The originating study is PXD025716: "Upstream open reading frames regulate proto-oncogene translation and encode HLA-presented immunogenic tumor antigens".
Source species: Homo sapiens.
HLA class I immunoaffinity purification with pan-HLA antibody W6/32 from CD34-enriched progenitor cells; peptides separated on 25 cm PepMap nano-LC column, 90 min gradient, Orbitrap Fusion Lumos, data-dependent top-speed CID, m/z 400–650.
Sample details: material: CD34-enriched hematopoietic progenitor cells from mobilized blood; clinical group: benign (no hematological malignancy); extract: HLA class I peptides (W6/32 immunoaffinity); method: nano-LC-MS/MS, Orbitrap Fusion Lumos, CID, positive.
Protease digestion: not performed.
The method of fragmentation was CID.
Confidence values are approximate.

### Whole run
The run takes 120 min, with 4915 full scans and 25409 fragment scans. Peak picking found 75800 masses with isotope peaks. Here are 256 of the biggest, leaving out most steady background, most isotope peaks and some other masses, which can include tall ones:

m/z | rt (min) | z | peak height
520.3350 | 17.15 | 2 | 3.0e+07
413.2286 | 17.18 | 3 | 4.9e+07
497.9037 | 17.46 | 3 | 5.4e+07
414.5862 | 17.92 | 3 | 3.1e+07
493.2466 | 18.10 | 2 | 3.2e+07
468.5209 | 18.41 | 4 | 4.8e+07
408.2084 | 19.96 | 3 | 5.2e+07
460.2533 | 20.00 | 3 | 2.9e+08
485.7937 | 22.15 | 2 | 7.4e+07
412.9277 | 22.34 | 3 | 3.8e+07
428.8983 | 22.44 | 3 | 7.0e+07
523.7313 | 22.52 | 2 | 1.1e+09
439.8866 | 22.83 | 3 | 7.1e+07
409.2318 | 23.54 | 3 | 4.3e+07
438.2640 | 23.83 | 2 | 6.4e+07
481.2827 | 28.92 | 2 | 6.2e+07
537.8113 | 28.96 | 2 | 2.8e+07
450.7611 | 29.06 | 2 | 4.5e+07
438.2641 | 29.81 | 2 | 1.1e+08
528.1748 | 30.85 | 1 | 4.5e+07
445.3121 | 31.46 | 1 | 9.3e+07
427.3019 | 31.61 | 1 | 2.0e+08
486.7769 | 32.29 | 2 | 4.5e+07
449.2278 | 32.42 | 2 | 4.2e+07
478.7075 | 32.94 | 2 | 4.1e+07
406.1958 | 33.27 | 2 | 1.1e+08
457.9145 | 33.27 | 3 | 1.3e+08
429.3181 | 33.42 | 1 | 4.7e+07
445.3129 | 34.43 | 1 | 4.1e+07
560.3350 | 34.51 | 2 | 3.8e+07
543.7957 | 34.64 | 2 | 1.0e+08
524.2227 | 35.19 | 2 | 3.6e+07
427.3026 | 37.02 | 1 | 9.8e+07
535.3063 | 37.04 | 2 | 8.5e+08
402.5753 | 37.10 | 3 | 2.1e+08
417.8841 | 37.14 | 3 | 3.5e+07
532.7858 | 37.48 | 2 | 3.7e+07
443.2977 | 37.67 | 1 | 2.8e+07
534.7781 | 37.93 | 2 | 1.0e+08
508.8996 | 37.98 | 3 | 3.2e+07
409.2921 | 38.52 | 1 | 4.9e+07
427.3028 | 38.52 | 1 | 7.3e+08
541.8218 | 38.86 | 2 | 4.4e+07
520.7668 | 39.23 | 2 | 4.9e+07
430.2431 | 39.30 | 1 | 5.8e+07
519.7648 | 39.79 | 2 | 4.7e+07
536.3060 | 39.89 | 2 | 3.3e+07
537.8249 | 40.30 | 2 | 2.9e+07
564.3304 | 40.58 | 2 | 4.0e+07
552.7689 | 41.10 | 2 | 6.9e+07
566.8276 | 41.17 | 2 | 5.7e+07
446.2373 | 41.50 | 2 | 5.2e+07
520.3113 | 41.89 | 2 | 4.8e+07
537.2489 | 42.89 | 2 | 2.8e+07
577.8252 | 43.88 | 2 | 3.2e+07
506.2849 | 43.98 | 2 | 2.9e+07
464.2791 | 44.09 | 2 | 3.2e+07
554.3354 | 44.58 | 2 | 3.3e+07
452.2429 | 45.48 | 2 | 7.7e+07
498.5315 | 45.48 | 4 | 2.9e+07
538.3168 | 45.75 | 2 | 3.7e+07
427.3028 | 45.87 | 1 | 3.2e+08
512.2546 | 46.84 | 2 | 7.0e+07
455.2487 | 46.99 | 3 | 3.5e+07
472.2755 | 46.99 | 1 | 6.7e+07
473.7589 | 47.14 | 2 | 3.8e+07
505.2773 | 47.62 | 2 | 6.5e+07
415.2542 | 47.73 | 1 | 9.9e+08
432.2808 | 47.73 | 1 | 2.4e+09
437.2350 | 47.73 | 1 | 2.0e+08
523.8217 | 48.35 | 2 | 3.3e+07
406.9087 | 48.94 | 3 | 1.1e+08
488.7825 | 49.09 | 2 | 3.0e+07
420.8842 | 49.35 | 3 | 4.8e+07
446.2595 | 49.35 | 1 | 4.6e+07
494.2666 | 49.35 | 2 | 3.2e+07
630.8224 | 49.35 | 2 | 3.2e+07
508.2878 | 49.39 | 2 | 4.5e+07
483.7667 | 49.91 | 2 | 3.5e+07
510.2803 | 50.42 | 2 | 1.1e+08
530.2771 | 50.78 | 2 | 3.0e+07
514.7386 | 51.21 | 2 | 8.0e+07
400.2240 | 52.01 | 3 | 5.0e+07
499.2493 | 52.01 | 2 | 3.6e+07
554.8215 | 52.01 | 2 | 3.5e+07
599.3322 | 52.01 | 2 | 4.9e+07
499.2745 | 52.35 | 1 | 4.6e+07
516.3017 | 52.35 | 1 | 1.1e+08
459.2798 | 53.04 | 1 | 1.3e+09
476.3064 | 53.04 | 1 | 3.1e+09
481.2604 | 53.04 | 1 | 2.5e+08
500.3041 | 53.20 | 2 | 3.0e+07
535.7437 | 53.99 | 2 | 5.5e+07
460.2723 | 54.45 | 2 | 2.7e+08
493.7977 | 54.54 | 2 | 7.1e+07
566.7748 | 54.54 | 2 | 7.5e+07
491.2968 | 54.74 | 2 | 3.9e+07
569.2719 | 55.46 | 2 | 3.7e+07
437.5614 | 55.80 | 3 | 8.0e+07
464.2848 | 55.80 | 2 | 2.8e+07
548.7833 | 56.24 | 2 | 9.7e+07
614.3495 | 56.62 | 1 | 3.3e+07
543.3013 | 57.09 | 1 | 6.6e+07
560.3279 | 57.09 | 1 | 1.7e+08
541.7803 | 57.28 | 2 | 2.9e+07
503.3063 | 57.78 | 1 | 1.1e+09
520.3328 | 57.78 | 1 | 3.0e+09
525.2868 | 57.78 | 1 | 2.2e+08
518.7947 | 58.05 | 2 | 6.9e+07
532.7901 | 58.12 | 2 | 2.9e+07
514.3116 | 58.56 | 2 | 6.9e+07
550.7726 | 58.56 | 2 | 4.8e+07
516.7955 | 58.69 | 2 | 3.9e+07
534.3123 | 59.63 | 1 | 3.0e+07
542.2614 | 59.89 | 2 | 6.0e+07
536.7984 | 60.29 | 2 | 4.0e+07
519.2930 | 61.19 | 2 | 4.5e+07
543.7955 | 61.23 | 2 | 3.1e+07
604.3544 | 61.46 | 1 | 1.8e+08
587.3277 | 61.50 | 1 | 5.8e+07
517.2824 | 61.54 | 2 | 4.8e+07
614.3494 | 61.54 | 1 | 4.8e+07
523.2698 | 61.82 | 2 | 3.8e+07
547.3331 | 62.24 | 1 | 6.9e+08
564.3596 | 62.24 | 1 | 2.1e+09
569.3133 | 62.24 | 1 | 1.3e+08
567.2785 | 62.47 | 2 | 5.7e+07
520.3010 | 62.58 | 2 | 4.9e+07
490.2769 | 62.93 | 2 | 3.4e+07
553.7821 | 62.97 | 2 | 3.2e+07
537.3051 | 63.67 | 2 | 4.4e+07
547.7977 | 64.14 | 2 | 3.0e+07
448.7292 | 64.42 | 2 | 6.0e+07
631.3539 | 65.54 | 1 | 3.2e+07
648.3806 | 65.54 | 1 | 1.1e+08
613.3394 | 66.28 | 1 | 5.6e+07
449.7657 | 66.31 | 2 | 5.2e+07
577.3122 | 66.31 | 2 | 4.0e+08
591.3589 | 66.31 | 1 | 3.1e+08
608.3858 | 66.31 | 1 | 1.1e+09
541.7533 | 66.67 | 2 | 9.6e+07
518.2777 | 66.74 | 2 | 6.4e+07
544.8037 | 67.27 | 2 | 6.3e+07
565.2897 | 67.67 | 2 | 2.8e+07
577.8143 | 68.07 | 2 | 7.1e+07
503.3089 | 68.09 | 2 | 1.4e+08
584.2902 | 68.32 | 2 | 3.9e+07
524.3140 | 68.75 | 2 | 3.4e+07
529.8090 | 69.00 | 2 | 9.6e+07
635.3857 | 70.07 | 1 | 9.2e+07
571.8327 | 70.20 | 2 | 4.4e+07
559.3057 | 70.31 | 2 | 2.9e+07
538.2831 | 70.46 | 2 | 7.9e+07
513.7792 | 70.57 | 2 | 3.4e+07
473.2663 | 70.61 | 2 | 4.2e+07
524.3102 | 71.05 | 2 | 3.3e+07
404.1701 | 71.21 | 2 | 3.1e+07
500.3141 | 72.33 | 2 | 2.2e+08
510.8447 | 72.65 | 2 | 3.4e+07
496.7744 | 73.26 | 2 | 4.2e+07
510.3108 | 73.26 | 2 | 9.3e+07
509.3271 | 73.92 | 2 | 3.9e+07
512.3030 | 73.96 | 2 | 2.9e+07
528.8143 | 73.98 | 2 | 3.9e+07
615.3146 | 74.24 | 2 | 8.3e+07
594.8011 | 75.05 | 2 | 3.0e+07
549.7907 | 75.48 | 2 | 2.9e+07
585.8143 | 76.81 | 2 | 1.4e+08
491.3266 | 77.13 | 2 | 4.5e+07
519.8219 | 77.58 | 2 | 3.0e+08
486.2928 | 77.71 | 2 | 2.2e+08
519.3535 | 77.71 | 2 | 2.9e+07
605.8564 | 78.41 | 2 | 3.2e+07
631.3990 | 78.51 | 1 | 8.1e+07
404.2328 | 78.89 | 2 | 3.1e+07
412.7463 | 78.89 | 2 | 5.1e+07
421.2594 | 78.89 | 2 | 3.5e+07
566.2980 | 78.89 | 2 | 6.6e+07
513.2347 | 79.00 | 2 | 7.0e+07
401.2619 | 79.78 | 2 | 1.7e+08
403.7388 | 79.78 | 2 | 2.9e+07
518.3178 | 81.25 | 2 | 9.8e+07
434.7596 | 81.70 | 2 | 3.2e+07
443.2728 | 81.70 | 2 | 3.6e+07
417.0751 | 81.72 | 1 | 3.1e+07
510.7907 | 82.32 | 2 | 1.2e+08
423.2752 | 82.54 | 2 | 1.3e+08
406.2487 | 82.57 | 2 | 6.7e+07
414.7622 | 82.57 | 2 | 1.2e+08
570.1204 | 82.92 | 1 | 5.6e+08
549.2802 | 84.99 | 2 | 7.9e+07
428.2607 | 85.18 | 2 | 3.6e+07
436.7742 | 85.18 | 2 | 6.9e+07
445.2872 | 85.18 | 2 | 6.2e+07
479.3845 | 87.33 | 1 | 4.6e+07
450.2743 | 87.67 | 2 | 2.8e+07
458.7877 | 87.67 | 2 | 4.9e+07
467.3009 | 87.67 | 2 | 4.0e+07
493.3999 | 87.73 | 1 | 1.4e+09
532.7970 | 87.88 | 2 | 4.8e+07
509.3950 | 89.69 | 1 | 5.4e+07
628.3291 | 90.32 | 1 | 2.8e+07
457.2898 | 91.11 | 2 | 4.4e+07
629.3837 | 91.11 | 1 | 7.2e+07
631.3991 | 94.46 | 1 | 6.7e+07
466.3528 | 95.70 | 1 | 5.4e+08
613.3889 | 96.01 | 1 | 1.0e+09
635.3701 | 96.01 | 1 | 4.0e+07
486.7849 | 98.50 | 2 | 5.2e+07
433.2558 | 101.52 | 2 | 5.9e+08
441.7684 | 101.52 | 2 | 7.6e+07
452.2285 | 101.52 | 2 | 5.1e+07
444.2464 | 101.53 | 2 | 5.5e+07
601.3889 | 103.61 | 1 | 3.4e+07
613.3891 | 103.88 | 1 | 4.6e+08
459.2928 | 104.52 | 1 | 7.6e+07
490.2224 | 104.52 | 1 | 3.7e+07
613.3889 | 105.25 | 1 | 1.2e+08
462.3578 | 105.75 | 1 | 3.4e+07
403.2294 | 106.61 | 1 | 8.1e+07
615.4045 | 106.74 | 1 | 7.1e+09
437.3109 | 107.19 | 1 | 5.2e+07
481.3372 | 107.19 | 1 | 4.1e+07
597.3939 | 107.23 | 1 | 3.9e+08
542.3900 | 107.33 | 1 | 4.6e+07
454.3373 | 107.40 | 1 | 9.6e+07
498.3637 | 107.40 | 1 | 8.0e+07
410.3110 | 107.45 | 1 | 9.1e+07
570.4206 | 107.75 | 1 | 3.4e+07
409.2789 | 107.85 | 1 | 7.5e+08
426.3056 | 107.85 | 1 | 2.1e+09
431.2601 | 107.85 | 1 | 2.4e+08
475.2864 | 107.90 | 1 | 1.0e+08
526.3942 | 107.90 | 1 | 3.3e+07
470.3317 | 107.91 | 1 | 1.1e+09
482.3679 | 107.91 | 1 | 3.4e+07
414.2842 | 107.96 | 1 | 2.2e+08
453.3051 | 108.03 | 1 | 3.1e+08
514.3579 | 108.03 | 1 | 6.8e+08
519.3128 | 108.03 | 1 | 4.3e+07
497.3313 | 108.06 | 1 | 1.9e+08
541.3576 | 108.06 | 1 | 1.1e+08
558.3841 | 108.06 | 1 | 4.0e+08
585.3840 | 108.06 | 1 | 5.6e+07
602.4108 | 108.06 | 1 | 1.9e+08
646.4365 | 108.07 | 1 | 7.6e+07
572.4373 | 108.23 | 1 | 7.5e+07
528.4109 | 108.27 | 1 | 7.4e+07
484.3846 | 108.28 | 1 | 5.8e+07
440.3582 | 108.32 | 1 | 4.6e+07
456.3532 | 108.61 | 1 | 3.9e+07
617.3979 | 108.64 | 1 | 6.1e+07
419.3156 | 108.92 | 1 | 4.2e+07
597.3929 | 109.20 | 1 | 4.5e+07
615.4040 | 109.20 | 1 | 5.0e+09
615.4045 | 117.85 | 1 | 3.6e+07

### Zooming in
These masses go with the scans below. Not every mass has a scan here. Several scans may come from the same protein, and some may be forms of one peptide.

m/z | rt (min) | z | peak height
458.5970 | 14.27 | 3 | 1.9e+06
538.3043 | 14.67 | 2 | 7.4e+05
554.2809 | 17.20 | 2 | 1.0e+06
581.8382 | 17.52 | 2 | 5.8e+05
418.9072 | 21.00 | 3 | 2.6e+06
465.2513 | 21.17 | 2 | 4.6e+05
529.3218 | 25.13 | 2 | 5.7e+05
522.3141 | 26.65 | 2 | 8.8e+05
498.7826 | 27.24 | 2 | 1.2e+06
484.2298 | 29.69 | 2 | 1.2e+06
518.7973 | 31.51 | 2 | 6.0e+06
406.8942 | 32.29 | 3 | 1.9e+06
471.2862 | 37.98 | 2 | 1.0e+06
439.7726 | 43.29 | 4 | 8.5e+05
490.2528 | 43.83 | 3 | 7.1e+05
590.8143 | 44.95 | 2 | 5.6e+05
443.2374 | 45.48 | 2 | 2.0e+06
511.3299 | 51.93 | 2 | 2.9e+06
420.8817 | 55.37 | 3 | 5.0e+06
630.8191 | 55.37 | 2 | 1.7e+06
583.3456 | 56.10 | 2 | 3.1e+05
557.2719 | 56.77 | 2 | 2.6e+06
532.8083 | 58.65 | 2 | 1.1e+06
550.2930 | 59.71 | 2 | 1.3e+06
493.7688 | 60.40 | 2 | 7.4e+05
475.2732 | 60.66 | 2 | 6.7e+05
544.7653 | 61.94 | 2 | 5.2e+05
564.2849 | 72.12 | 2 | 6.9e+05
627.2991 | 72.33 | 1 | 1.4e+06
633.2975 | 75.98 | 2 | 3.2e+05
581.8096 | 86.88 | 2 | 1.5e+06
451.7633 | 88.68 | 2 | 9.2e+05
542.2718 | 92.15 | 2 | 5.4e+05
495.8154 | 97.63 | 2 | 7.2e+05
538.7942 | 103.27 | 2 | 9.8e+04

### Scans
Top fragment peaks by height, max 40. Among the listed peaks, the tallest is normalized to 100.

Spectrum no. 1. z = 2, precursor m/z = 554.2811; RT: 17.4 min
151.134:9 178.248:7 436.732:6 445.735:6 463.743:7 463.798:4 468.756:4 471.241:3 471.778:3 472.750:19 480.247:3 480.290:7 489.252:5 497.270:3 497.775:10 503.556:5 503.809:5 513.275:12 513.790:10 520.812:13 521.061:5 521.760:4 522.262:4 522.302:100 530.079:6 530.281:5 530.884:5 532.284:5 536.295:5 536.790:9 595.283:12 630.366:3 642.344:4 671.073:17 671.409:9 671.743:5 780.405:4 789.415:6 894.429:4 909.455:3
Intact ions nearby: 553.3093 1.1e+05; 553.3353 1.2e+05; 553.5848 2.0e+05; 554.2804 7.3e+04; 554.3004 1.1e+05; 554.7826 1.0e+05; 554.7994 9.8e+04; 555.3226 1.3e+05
Interpreted peaks: [(595.283, "y5"), (894.429, "y8 +IAD"), (513.275, "b5"), (463.743, "b9^2"), (780.405, "b8-NH3"), (909.455, "b9-NH3")]
Best candidate: GRIADRGAEY [strong]

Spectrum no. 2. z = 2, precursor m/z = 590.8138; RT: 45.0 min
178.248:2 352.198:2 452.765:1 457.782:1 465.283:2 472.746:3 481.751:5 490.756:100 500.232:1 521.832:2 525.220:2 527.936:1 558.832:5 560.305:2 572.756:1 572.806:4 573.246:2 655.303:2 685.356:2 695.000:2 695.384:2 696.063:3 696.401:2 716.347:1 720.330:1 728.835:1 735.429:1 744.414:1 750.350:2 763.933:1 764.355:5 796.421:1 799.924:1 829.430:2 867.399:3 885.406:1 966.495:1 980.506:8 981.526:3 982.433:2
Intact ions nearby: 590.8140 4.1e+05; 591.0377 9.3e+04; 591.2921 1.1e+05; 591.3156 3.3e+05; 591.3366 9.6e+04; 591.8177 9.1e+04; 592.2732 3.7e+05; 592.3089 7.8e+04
Interpreted peaks: [(352.198, "y3 +HPV"), (465.283, "y4 +I"), (796.421, "y7 +TTE"), (980.506, "y9 +PS"), (490.756, "y9^2"), (716.347, "b7"), (829.430, "b8 +I"), (966.495, "b9 +H"), (481.751, "y9-H2O^2")]
Best candidate: SLPSTTEIHPV [very strong]

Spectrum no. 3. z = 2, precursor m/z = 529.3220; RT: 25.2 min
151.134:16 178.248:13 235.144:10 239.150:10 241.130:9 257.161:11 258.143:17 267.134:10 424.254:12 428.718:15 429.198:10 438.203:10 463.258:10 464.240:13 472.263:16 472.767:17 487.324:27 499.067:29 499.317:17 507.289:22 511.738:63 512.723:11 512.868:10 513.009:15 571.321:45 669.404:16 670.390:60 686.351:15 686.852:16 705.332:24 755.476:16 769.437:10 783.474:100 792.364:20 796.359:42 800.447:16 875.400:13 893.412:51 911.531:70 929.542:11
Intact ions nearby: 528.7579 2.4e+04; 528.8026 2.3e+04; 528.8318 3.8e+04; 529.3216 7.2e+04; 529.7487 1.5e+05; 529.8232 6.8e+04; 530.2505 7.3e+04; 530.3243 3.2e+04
Interpreted peaks: [(487.324, "y4"), (571.321, "b5"), (670.390, "b6 +V"), (783.474, "b7 +I"), (911.531, "b8 +Q"), (257.161, "y2-H2O"), (258.143, "y2-NH3"), (241.130, "b2-NH3"), (755.476, "a7")]
Best candidate: TRLAEVIQK [very strong]

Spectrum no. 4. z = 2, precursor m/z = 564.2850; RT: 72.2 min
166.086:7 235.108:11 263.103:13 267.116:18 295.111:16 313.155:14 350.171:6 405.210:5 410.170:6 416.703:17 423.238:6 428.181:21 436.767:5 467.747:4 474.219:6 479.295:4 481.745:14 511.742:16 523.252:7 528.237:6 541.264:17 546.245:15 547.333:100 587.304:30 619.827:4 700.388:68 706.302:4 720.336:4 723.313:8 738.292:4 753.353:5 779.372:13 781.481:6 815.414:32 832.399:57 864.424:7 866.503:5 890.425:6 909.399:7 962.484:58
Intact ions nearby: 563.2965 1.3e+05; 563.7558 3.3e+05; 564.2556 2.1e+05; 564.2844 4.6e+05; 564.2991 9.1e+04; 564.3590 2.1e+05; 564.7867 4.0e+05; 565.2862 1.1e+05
Interpreted peaks: [(166.086, "y1 +F"), (313.155, "y2 +F"), (428.181, "y3 +D"), (541.264, "y4 +I"), (474.219, "b4"), (587.304, "b5 +I"), (700.388, "b6 +I"), (815.414, "b7 +D"), (962.484, "b8 +F"), (481.745, "b8^2"), (410.170, "y3-H2O"), (523.252, "y4-H2O"), (235.108, "int(DF-CO)"), (263.103, "int(DF)")]
Best candidate: KESEIIDFF [very strong]

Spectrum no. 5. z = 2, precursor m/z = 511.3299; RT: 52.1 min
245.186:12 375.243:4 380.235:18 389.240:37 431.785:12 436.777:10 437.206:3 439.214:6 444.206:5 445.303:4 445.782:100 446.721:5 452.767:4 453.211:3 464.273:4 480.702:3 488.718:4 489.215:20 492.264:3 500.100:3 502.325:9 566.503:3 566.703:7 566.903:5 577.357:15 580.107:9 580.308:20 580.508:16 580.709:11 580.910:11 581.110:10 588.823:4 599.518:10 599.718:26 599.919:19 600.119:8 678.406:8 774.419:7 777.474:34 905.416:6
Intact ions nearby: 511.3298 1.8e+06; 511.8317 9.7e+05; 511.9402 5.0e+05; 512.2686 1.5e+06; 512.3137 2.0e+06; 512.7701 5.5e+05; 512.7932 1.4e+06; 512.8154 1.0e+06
Interpreted peaks: [(245.186, "y2 +LL"), (445.303, "y4 +TV"), (464.273, "b4"), (577.357, "b5 +L"), (678.406, "b6 +T"), (777.474, "b7 +V"), (389.240, "b7^2"), (445.782, "b8^2 +L"), (380.235, "b7-H2O^2"), (436.777, "b8-H2O^2"), (502.325, "precursor-H2O^2")]
Best candidate: GRHLLTVLL [very strong]

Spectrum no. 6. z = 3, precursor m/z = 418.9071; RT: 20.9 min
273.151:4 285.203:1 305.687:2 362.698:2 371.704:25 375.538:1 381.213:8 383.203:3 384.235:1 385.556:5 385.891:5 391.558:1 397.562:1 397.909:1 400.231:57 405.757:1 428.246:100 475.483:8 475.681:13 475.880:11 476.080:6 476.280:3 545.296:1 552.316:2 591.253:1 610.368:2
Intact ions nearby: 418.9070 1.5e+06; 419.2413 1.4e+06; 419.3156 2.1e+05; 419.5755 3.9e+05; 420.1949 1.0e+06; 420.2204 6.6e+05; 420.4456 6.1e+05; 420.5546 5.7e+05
Interpreted peaks: [(552.316, "y4"), (428.246, "y6^2 +FR"), (285.203, "b2 +KR"), (400.231, "b3 +D"), (383.203, "b3-NH3")]
Best candidate: KRDFRTYRL [moderate]

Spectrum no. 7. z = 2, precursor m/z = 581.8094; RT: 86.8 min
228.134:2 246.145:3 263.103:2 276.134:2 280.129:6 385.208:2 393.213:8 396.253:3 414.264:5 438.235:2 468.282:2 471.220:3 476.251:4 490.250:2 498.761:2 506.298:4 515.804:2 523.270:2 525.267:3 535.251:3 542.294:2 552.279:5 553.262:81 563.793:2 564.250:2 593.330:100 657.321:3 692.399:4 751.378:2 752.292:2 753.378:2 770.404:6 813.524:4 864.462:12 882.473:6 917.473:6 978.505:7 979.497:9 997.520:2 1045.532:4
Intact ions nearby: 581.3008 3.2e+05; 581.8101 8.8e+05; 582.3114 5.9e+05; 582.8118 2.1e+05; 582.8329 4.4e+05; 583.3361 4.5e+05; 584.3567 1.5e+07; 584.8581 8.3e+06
Interpreted peaks: [(246.145, "y2 +QV"), (393.213, "y3 +F"), (506.298, "y4 +L"), (593.330, "y5 +S"), (692.399, "y6 +V"), (471.220, "b5"), (657.321, "b7 +VS"), (770.404, "b8 +L"), (917.473, "b9 +F"), (1045.532, "b10 +Q"), (228.134, "y2-H2O"), (552.279, "b6-H2O"), (553.262, "b6-NH3"), (753.378, "b8-NH3"), (276.134, "int(FQ)"), (476.251, "int(SLFQ)")]
Best candidate: GLDNAVSLFQV [very strong]

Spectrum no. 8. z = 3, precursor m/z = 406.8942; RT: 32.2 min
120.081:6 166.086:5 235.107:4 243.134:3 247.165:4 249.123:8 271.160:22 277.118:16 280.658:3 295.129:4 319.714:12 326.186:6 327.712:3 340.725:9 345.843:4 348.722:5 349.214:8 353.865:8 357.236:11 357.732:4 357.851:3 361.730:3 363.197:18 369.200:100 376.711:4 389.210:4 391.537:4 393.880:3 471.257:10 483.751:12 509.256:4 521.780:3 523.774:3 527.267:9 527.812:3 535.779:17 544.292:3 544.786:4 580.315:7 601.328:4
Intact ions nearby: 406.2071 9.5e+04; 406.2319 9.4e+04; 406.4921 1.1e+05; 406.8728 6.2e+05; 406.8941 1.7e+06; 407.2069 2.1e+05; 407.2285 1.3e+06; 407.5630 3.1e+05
Interpreted peaks: [(348.722, "b5^2"), (544.292, "b8^2 +DFE"), (243.134, "y2-H2O"), (471.257, "b7-NH3^2"), (535.779, "b8-NH3^2"), (120.081, "imm F")]
Best candidate: RRNLRDFEL [strong]

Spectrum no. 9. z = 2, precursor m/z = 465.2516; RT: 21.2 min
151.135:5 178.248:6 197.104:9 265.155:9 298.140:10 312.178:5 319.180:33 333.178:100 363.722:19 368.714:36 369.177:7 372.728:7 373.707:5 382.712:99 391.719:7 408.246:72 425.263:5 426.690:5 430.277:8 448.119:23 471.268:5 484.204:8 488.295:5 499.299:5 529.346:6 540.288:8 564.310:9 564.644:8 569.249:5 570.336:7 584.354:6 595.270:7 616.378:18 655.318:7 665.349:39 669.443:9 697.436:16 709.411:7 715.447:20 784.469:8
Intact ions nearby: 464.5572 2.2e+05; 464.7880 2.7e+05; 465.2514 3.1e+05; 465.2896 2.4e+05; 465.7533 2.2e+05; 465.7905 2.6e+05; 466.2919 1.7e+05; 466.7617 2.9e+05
Interpreted peaks: [(265.155, "y2 +VF"), (471.268, "b5"), (665.349, "b7 +GH"), (333.178, "b7^2"), (382.712, "b8^2 +V"), (197.104, "b2-NH3"), (373.707, "b8-H2O^2")]
Best candidate: GRSAVGHVF [strong]

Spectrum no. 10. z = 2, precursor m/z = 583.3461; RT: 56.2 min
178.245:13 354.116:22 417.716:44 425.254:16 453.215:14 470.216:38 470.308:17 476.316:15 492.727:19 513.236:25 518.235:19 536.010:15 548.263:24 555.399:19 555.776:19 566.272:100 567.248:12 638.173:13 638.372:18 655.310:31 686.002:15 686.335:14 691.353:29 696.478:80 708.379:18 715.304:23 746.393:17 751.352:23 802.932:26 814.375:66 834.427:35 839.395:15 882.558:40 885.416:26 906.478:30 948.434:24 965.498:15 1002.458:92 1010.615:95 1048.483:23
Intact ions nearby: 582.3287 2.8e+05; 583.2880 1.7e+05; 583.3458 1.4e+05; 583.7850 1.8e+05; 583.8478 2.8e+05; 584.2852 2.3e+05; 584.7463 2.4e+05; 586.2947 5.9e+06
Interpreted peaks: [(470.216, "y3 +WQH"), (470.308, "b4"), (696.478, "b6 +LI"), (882.558, "b7 +W"), (1010.615, "b8 +Q"), (566.272, "y4-NH3")]
Best candidate: SRLLLIWQH [very strong]
Likely interfering peptide: KFYTDPSYF [z=2] - y4 513.236, b5 655.310, b7 839.395, b8 1002.458

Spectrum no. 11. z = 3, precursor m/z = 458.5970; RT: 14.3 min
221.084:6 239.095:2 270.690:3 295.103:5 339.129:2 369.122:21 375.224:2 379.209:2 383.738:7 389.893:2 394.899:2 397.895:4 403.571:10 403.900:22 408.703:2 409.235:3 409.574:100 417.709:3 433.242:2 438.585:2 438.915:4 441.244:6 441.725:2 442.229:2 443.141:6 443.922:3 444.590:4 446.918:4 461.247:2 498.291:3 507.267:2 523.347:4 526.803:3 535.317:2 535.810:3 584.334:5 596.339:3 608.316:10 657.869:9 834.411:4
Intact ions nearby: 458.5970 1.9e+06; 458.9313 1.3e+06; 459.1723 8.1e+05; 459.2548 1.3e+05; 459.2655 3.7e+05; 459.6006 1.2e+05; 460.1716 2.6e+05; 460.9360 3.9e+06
Interpreted peaks: [(379.209, "y3 +GRF"), (507.267, "y4 +Q"), (608.316, "y5 +T"), (834.411, "y7 +PE"), (417.709, "y7^2"), (270.690, "b4^2"), (383.738, "b6^2 +PE"), (498.291, "b8^2 +TQ"), (526.803, "b9^2 +G"), (408.703, "y7-H2O^2"), (523.347, "b4-NH3"), (375.224, "b6-NH3^2"), (596.339, "b10-NH3^2")]
Best candidate: RRVKPETQGRF [very strong]

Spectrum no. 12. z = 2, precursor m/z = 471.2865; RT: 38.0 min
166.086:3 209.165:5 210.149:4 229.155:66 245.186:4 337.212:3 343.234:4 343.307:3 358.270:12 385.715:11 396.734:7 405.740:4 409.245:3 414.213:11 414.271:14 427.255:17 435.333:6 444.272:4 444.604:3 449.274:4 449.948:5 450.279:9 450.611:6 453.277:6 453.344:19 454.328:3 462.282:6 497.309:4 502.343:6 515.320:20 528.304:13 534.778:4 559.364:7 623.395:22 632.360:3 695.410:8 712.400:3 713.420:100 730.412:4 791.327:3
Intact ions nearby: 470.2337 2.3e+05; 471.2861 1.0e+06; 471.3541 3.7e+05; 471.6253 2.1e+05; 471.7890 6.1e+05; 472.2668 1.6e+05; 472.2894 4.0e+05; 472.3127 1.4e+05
Interpreted peaks: [(229.155, "y2 +PL"), (427.255, "y4 +PT"), (528.304, "y5 +T"), (343.234, "b3 +KLT"), (414.271, "b4 +A"), (515.320, "b5 +T"), (713.420, "b7 +PT"), (405.740, "b8^2 +P"), (409.245, "y4-H2O"), (497.309, "b5-H2O"), (695.410, "b7-H2O"), (396.734, "b8-H2O^2"), (462.282, "precursor-H2O^2")]
Best candidate: KLTATPTPL [very strong]

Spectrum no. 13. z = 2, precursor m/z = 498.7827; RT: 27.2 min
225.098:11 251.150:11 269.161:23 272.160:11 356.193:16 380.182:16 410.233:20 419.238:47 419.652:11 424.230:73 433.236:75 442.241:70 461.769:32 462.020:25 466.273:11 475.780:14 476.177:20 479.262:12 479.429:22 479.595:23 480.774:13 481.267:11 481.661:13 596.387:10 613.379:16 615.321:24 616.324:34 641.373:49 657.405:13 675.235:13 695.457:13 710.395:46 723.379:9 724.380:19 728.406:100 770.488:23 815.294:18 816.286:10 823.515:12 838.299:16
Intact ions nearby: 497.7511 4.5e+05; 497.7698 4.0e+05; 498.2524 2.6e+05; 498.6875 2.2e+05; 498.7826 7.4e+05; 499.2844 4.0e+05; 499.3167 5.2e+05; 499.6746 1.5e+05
Interpreted peaks: [(269.161, "y2 +HL"), (356.193, "y3 +S"), (641.373, "b6"), (728.406, "b7 +S"), (433.236, "b8^2 +H"), (251.150, "y2-H2O"), (710.395, "b7-H2O"), (424.230, "b8-H2O^2"), (613.379, "a6")]
Best candidate: GRLSNISHL [strong]
Likely interfering peptide: ARLAALVQR [z=2] - b6 596.387, y6 657.405, b7 695.457, y7 770.488, b8 823.515

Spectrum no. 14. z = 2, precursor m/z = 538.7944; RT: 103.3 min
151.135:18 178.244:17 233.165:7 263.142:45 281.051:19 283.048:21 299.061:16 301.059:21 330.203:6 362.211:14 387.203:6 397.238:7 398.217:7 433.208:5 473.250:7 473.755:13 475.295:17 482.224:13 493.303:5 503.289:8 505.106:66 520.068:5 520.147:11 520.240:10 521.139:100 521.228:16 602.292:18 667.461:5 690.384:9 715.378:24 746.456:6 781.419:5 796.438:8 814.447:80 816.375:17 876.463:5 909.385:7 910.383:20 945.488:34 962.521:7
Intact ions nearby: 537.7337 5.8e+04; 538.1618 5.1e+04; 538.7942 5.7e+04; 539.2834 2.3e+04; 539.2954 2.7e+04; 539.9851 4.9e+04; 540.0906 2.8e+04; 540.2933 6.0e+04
Interpreted peaks: [(263.142, "y2 +ML"), (362.211, "y3 +V"), (475.295, "y4 +L"), (690.384, "y6 +SQ"), (876.463, "y7 +W"), (387.203, "b3 +SLW"), (602.292, "b5 +SQ"), (715.378, "b6 +L"), (814.447, "b7 +V"), (945.488, "b8 +M"), (796.438, "b7-H2O")]
Best candidate: SLWSQLVML [very strong]

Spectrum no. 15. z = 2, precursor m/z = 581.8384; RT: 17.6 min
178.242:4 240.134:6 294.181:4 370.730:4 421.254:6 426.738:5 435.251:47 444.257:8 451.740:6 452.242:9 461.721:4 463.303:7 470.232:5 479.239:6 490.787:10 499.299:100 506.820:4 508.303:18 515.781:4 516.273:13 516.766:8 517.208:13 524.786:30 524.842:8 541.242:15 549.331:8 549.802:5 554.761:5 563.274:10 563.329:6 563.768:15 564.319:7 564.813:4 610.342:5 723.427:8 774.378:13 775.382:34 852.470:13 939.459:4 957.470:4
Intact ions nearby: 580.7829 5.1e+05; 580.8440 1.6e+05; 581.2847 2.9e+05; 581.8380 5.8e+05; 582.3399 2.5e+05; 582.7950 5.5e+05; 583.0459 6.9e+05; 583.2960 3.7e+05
Interpreted peaks: [(294.181, "y2 +KF"), (370.730, "b6^2"), (435.251, "b7^2 +E"), (499.299, "b8^2 +K"), (610.342, "b5-NH3"), (723.427, "b6-NH3"), (852.470, "b7-NH3"), (426.738, "b7-NH3^2"), (490.787, "b8-NH3^2")]
Best candidate: RRSQVIEKF [strong]

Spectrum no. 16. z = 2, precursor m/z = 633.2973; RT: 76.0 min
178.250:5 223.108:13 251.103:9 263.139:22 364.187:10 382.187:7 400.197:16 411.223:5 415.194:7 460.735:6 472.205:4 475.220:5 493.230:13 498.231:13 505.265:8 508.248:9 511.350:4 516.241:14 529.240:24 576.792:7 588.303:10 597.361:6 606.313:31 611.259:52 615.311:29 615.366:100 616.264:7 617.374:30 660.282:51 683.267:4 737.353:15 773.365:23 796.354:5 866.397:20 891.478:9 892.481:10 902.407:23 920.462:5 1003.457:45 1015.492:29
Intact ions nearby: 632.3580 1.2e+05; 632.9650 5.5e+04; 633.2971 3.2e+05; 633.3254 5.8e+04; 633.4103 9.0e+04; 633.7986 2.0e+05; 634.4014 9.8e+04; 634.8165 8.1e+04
Interpreted peaks: [(263.139, "y2 +PF"), (400.197, "y3 +H"), (529.240, "y4 +E"), (660.282, "y5 +M"), (773.365, "y6 +L"), (902.407, "y7 +E"), (1015.492, "y8 +L"), (508.248, "y8^2"), (251.103, "b2 +SY"), (364.187, "b3 +L"), (493.230, "b4 +E"), (606.313, "b5 +L"), (737.353, "b6 +M"), (866.397, "b7 +E"), (1003.457, "b8 +H"), (382.187, "y3-H2O"), (475.220, "b4-H2O"), (588.303, "b5-H2O"), (223.108, "a2")]
Best candidate: SYLELMEHPF [very strong]

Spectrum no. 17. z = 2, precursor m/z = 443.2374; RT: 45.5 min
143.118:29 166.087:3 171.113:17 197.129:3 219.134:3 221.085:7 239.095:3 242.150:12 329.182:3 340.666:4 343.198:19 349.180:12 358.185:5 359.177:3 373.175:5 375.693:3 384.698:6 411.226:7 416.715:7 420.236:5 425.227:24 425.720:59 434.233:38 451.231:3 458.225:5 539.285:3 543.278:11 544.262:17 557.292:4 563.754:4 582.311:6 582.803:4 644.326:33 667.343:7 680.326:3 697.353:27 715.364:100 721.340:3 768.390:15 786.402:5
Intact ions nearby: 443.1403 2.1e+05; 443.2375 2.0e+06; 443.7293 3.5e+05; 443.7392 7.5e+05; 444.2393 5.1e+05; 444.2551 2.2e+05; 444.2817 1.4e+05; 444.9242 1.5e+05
Interpreted peaks: [(343.198, "y4"), (458.225, "y5 +D"), (557.292, "y6 +V"), (644.326, "y7 +S"), (715.364, "y8 +A"), (171.113, "b2 +IG"), (242.150, "b3 +A"), (329.182, "b4 +S"), (543.278, "b6 +VD"), (768.390, "b9 +PAG"), (539.285, "y6-H2O"), (697.353, "y8-H2O"), (143.118, "a2"), (434.233, "precursor-H2O^2"), (373.175, "int(ASVD)")]
Best candidate: IGASVDPAGV [strong]

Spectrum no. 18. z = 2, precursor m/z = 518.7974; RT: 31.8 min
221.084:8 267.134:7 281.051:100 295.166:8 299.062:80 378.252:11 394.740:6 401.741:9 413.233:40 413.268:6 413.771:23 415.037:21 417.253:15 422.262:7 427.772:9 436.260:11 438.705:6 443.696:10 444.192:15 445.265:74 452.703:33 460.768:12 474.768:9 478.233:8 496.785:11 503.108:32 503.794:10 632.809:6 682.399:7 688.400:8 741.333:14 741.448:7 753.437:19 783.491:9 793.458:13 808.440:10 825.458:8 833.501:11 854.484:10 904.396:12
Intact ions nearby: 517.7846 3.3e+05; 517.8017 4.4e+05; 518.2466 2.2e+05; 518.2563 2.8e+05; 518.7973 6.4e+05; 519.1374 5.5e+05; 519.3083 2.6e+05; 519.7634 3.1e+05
Interpreted peaks: [(267.134, "y2 +TF"), (793.458, "y7"), (436.260, "b8^2"), (682.399, "b6-NH3"), (753.437, "b7-NH3"), (854.484, "b8-NH3")]
Best candidate: SRLRVSATF [strong]

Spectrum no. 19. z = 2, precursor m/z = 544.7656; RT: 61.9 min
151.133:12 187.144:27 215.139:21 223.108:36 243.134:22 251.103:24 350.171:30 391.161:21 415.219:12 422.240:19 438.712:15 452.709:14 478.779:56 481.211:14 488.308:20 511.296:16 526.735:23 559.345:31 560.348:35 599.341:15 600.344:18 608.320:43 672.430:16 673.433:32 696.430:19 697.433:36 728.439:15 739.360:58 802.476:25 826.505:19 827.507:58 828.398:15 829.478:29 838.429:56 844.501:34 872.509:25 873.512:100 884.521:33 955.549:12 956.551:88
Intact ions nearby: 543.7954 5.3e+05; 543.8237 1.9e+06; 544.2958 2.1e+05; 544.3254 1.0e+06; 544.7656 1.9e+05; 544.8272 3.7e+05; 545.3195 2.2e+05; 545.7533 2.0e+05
Interpreted peaks: [(223.108, "y2 +GF"), (422.240, "y4 +KA"), (608.320, "y5 +W"), (739.360, "y6 +M"), (838.429, "y7 +V"), (251.103, "b2 +SY"), (350.171, "b3 +V"), (481.211, "b4 +M")]
Best candidate: SYVMWKAGF [very strong]
Likely interfering peptide: TLAEIAKVEL [z=2] - b2 215.139, b4 415.219, y4 488.308, y5 559.345, b6 599.341, y6 672.430, b8 826.505, y8 872.509, b9 955.549

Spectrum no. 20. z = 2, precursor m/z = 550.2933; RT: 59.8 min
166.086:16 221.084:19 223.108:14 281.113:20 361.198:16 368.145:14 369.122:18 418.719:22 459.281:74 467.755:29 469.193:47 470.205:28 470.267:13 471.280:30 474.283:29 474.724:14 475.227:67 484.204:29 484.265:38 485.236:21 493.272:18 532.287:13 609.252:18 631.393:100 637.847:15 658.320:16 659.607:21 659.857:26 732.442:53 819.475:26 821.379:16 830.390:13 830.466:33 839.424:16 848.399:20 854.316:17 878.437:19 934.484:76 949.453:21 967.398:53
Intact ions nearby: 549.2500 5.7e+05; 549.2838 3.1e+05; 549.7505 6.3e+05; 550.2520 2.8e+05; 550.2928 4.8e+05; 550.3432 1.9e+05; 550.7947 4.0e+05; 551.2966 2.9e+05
Interpreted peaks: [(166.086, "y1 +F"), (281.113, "y2 +D"), (368.145, "y3 +S"), (469.193, "y4 +T"), (830.390, "y7 +TFI"), (631.393, "b5"), (732.442, "b6 +T"), (819.475, "b7 +S"), (467.755, "b8^2 +D"), (485.236, "y8-NH3^2")]
Best candidate: IRTFITSDF [very strong]

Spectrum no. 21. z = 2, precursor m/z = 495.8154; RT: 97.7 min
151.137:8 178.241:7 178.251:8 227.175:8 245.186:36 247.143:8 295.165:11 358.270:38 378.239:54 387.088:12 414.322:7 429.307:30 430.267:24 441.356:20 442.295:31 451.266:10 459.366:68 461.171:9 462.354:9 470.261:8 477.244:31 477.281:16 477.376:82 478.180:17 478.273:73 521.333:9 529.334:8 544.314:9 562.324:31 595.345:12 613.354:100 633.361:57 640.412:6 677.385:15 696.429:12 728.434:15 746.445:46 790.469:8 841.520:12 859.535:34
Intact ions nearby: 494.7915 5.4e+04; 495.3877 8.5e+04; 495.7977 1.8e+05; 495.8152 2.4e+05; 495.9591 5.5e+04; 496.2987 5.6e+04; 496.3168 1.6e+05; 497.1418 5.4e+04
Interpreted peaks: [(245.186, "y2 +LL"), (358.270, "y3 +I"), (429.307, "y4 +A"), (562.324, "b5"), (633.361, "b6 +A"), (746.445, "b7 +I"), (859.535, "b8 +L"), (227.175, "y2-H2O"), (544.314, "b5-H2O"), (728.434, "b7-H2O"), (841.520, "b8-H2O")]
Best candidate: FLTTVAILL [very strong]

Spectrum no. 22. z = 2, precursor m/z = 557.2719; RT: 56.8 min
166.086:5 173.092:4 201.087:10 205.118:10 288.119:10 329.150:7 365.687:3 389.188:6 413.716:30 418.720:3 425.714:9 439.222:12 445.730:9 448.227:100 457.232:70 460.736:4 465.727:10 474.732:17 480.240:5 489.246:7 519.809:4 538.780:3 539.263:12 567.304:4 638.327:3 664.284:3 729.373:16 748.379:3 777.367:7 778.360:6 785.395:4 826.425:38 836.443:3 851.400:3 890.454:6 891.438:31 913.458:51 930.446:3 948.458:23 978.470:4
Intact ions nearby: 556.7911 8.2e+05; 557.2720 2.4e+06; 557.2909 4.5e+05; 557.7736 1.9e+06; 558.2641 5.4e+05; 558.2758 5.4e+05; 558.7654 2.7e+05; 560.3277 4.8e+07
Interpreted peaks: [(166.086, "y1 +F"), (329.150, "y2 +Y"), (729.373, "y5 +PRF"), (826.425, "y6 +P"), (413.716, "y6^2"), (913.458, "y7 +S"), (457.232, "y7^2"), (201.087, "b2 +AE"), (288.119, "b3 +S"), (638.327, "b6 +PPR"), (785.395, "b7 +F"), (948.458, "b8 +Y"), (474.732, "b8^2"), (448.227, "y7-H2O^2"), (930.446, "b8-H2O"), (465.727, "b8-H2O^2"), (173.092, "a2")]
Best candidate: AESPPRFYF [very strong]

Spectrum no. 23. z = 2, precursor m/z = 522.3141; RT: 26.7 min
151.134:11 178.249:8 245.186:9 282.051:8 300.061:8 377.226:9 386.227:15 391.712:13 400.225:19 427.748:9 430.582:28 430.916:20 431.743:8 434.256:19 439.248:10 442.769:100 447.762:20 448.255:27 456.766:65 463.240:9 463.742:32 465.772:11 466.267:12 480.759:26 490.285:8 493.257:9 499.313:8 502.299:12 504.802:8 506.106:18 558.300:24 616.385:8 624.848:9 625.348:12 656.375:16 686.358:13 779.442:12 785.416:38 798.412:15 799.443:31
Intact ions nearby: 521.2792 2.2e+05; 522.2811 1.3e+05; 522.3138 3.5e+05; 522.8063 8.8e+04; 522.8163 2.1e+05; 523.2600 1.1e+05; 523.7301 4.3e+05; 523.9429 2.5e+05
Interpreted peaks: [(245.186, "y2 +LL"), (558.300, "b5"), (686.358, "b6 +Q"), (799.443, "b7 +I"), (400.225, "b7^2"), (456.766, "b8^2 +L"), (391.712, "b7-NH3^2"), (447.762, "b8-H2O^2"), (448.255, "b8-NH3^2")]
Best candidate: GRTKDQILL [very strong]

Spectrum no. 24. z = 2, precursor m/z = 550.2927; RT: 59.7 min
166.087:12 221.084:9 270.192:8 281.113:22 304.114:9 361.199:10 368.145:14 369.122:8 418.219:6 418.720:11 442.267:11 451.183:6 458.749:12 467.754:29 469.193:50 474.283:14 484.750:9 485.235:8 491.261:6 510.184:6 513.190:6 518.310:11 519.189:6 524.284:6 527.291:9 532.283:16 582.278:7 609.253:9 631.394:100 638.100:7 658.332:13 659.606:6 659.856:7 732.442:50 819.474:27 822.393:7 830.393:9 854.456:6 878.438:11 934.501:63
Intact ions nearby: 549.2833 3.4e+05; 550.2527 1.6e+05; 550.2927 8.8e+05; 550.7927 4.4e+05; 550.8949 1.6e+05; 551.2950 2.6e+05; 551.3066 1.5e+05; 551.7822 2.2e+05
The same precursor as scan 20 and at about the same time. Shared peaks include scan 20's b6, b7, b8^2, y1, y2, y3, y4 and y7.
Interpreted peaks: [(166.087, "y1 +F"), (281.113, "y2 +D"), (368.145, "y3 +S"), (469.193, "y4 +T"), (582.278, "y5 +I"), (830.393, "y7 +TF"), (270.192, "b2 +IR"), (518.310, "b4 +TF"), (631.394, "b5 +I"), (732.442, "b6 +T"), (819.474, "b7 +S"), (934.501, "b8 +D"), (467.754, "b8^2"), (451.183, "y4-H2O"), (484.750, "y8-H2O^2"), (485.235, "y8-NH3^2"), (458.749, "b8-H2O^2"), (304.114, "int(TSD)")]
Best candidate: IRTFITSDF [very strong]

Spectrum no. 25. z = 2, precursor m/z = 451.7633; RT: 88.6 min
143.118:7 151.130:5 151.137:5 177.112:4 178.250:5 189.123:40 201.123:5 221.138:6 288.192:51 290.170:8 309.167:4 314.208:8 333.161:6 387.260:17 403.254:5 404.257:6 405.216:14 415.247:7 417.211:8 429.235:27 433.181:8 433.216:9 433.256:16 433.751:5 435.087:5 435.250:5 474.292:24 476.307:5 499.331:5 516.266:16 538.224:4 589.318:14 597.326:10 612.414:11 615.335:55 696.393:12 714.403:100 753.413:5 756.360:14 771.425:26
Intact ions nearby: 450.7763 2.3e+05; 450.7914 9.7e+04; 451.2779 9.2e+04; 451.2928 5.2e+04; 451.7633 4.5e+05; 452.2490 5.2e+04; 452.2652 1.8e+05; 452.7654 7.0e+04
Interpreted peaks: [(189.123, "y2 +GL"), (288.192, "y3 +V"), (387.260, "y4 +V"), (474.292, "y5 +S"), (589.318, "y6 +D"), (201.123, "b2 +SL"), (314.208, "b3 +L"), (429.235, "b4 +D"), (516.266, "b5 +S"), (615.335, "b6 +V"), (714.403, "b7 +V"), (771.425, "b8 +G"), (597.326, "b6-H2O"), (696.393, "b7-H2O"), (753.413, "b8-H2O")]
Best candidate: SLLDSVVGL [very strong]

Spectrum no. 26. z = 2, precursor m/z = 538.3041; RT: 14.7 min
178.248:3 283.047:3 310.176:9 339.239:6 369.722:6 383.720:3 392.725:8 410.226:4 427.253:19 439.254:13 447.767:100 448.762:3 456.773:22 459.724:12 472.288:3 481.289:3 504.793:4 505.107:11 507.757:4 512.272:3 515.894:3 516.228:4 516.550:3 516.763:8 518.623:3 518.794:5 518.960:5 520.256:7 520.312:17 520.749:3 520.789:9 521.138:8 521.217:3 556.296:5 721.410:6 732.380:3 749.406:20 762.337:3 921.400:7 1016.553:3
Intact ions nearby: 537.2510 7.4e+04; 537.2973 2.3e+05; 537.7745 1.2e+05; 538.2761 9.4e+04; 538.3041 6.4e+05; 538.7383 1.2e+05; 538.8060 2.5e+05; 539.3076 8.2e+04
Interpreted peaks: [(310.176, "y2 +KY"), (520.312, "y4 +PI"), (427.253, "b3 +RRN"), (556.296, "b4 +E"), (383.720, "b6^2 +PI"), (447.767, "b7^2 +K"), (410.226, "b3-NH3"), (749.406, "b6-NH3"), (439.254, "b7-NH3^2"), (339.239, "int(PIK)")]
Best candidate: RRNEPIKY [very strong]

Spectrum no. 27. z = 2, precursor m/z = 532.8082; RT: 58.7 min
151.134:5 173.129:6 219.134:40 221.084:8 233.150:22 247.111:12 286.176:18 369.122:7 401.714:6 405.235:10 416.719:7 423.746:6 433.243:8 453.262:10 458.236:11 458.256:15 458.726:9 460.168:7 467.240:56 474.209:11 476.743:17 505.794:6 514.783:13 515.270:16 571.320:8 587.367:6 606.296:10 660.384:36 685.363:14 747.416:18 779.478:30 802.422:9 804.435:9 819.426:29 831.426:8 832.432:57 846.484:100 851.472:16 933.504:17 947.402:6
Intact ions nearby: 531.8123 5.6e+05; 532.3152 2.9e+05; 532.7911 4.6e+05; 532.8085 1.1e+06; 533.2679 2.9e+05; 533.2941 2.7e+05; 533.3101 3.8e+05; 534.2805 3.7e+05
Interpreted peaks: [(219.134, "y2 +SL"), (405.235, "y4 +SV"), (660.384, "b5"), (747.416, "b6 +S"), (846.484, "b7 +V"), (423.746, "b7^2"), (458.256, "b8-H2O^2")]
Best candidate: IRNYLSVSL [very strong]
Likely interfering peptide: RVSDINFTL [z=2] - y2 233.150, b4 458.236, b5 571.320, b6 685.363, b7 832.432

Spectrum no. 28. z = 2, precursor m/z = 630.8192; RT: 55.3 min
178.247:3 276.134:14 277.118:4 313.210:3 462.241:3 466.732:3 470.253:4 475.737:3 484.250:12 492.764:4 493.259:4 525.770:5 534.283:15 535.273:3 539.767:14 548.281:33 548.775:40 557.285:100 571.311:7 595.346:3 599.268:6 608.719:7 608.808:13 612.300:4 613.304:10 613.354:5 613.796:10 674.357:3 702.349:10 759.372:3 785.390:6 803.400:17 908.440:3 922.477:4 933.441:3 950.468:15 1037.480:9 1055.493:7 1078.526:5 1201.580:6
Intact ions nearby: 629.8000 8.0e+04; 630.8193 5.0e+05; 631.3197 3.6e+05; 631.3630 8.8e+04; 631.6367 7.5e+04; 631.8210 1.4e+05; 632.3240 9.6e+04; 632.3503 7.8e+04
Interpreted peaks: [(313.210, "b2 +RR"), (484.250, "b7^2"), (548.281, "b8^2 +Q"), (276.134, "y2-H2O"), (277.118, "y2-NH3"), (571.311, "b4-NH3"), (702.349, "b5-NH3"), (803.400, "b6-NH3"), (950.468, "b7-NH3"), (475.737, "b7-NH3^2"), (1078.526, "b8-NH3"), (539.767, "b8-NH3^2")]
Best candidate: RRFQMTFQF [strong]

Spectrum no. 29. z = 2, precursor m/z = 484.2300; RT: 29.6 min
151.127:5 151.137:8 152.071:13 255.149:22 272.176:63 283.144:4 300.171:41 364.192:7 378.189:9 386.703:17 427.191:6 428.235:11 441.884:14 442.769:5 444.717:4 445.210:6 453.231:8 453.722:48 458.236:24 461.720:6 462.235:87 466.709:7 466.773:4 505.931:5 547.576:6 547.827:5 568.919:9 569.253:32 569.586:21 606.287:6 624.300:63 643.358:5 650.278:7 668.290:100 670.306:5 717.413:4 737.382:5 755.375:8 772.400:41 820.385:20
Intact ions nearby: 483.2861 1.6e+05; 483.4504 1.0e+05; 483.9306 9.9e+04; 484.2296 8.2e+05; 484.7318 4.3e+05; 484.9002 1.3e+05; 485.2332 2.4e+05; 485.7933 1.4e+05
Interpreted peaks: [(668.290, "y7"), (300.171, "b2 +WL"), (650.278, "y7-H2O"), (272.176, "a2")]
Best candidate: WLSDGSGVF [weak]

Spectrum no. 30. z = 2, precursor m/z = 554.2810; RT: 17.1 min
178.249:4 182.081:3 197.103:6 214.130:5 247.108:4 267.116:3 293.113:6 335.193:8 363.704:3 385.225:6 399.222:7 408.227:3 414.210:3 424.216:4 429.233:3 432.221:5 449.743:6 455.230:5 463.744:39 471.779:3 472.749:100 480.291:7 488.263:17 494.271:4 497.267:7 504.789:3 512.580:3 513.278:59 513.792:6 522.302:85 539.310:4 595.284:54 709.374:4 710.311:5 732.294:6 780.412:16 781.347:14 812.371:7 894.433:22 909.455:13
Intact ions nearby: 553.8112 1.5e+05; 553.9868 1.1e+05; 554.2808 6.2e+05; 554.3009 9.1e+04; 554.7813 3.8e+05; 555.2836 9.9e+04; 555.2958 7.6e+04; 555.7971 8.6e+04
Same precursor as scan 1 and at about the same time. Shared peaks include scan 1's b5, b9^2, y5 and y8.
Interpreted peaks: [(182.081, "y1 +Y"), (595.284, "y5"), (710.311, "y6 +D"), (781.347, "y7 +A"), (894.433, "y8 +I"), (214.130, "b2 +GR"), (513.278, "b5 +IAD"), (335.193, "b6^2 +R"), (363.704, "b7^2 +G"), (399.222, "b8^2 +A"), (463.744, "b9^2 +E"), (293.113, "y2-H2O"), (197.103, "b2-NH3"), (709.374, "b7-NH3"), (780.412, "b8-NH3"), (909.455, "b9-NH3"), (455.230, "b9-NH3^2"), (414.210, "int(RGAE)")]
Best candidate: GRIADRGAEY [very strong]

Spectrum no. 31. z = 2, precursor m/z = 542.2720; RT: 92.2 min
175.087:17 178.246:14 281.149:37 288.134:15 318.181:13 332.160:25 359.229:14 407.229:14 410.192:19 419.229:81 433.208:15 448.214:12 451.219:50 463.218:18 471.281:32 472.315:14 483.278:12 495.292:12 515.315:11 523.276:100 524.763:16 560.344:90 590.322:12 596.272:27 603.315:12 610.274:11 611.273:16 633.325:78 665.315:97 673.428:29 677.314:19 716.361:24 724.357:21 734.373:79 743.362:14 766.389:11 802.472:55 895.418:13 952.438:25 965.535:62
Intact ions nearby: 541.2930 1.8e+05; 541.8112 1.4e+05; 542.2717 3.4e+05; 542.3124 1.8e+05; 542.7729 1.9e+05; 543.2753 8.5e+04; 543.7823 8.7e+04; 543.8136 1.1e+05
Interpreted peaks: [(407.229, "y4"), (463.218, "b4"), (677.314, "b6 +DV"), (318.181, "y3-H2O"), (603.315, "y6-H2O")]
Best candidate: VSFEDVAVAF [weak]; else AVFDSLEGFV [very weak]

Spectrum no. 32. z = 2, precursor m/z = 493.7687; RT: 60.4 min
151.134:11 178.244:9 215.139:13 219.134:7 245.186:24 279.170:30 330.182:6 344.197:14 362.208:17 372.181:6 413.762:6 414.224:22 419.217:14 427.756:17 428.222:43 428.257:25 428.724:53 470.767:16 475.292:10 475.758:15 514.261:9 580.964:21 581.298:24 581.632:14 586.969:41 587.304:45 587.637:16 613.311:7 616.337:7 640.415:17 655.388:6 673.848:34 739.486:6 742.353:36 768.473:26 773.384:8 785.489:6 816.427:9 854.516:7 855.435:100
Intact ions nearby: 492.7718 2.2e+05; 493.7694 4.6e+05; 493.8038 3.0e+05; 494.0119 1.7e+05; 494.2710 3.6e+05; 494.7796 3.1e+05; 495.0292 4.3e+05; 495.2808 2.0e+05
Interpreted peaks: [(245.186, "y2 +LL"), (816.427, "y7"), (613.311, "b6"), (742.353, "b7 +E"), (855.435, "b8 +L"), (428.222, "b8^2"), (419.217, "b8-H2O^2")]
Best candidate: GLFHGTELL [moderate]

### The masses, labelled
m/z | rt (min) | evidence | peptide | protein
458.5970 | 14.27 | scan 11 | RRVKPETQGRF | SIGLEC5 (or a close relative)
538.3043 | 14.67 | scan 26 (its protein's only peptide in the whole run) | RRNEPIKY | RSL24D1 (rests on one peptide)
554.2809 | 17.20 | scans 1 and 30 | GRIADRGAEY | SF3B1
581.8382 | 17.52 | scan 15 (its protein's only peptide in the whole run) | RRSQVIEKF | MPRIP (rests on one peptide)
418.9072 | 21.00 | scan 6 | KRDFRTYRL (uncertain) | -
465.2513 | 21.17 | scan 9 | GRSAVGHVF | VIRMA
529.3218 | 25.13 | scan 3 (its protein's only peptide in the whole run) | TRLAEVIQK | ALDH16A1 (rests on one peptide)
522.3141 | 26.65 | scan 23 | GRTKDQILL | DNM2
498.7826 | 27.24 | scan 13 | GRLSNISHL | B3GNT2
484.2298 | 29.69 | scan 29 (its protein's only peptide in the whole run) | WLSDGSGVF (uncertain) | TRAP1, if the peptide is right (rests on one peptide)
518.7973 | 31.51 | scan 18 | SRLRVSATF | TRB (or a close relative)
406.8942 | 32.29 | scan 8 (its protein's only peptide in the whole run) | RRNLRDFEL | PIBF1 (rests on one peptide)
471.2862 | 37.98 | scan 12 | KLTATPTPL | SF3B1
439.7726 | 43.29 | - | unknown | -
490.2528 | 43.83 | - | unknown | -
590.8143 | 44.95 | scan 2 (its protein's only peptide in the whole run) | SLPSTTEIHPV | NAIF1 (rests on one peptide)
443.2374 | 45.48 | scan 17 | IGASVDPAGV | UBR4
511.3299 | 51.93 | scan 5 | GRHLLTVLL | UBR4
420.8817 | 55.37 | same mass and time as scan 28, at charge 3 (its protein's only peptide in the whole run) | RRFQMTFQF | NOM1 (rests on one peptide)
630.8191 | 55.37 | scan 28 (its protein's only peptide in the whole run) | RRFQMTFQF | NOM1 (rests on one peptide)
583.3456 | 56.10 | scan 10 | SRLLLIWQH | UBR4
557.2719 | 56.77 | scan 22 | AESPPRFYF | ITGA4
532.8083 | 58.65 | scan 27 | IRNYLSVSL | UBR4
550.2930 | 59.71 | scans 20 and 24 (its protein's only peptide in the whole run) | IRTFITSDF | GMPS (rests on one peptide)
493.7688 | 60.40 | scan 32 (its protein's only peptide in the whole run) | GLFHGTELL (uncertain) | PIK3CB, if the peptide is right (rests on one peptide)
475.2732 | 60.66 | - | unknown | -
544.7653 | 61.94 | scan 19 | SYVMWKAGF | ITGA4
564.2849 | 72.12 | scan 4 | KESEIIDFF | RPS2
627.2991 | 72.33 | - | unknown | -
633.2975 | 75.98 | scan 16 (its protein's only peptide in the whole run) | SYLELMEHPF | MAP2K3 (rests on one peptide)
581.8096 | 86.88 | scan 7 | GLDNAVSLFQV | UTP18
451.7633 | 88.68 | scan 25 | SLLDSVVGL | VIRMA
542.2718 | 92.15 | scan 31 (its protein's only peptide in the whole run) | VSFEDVAVAF (uncertain) | ZNF670, if the peptide is right (rests on one peptide)
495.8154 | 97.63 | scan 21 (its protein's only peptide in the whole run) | FLTTVAILL | MPHOSPH8 (rests on one peptide)
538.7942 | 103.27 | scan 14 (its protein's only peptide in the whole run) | SLWSQLVML | AGPAT3 (rests on one peptide)

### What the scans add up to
- Scans 1, 12 and 30: 2 peptides of Splicing factor 3B subunit 1 (SF3B1, O75533). These scans cover residues 430-438 and 1040-1049 of its 1304 residues.
- Scans 5, 10, 17 and 27: 4 peptides of E3 ubiquitin-protein ligase UBR4 (UBR4, Q5T4S7). These scans cover residues 670-678, 758-766, 2405-2414 and 4501-4509 of its 5183 residues.
- Scans 9 and 25: 2 peptides of Protein virilizer homolog (VIRMA, Q69YN4). These scans cover residues 808-816 and 1472-1480 of its 1812 residues.
- Scans 19 and 22: 2 peptides of Integrin alpha-4 (ITGA4, P13612). These scans cover residues 527-535 and 996-1004 of its 1032 residues.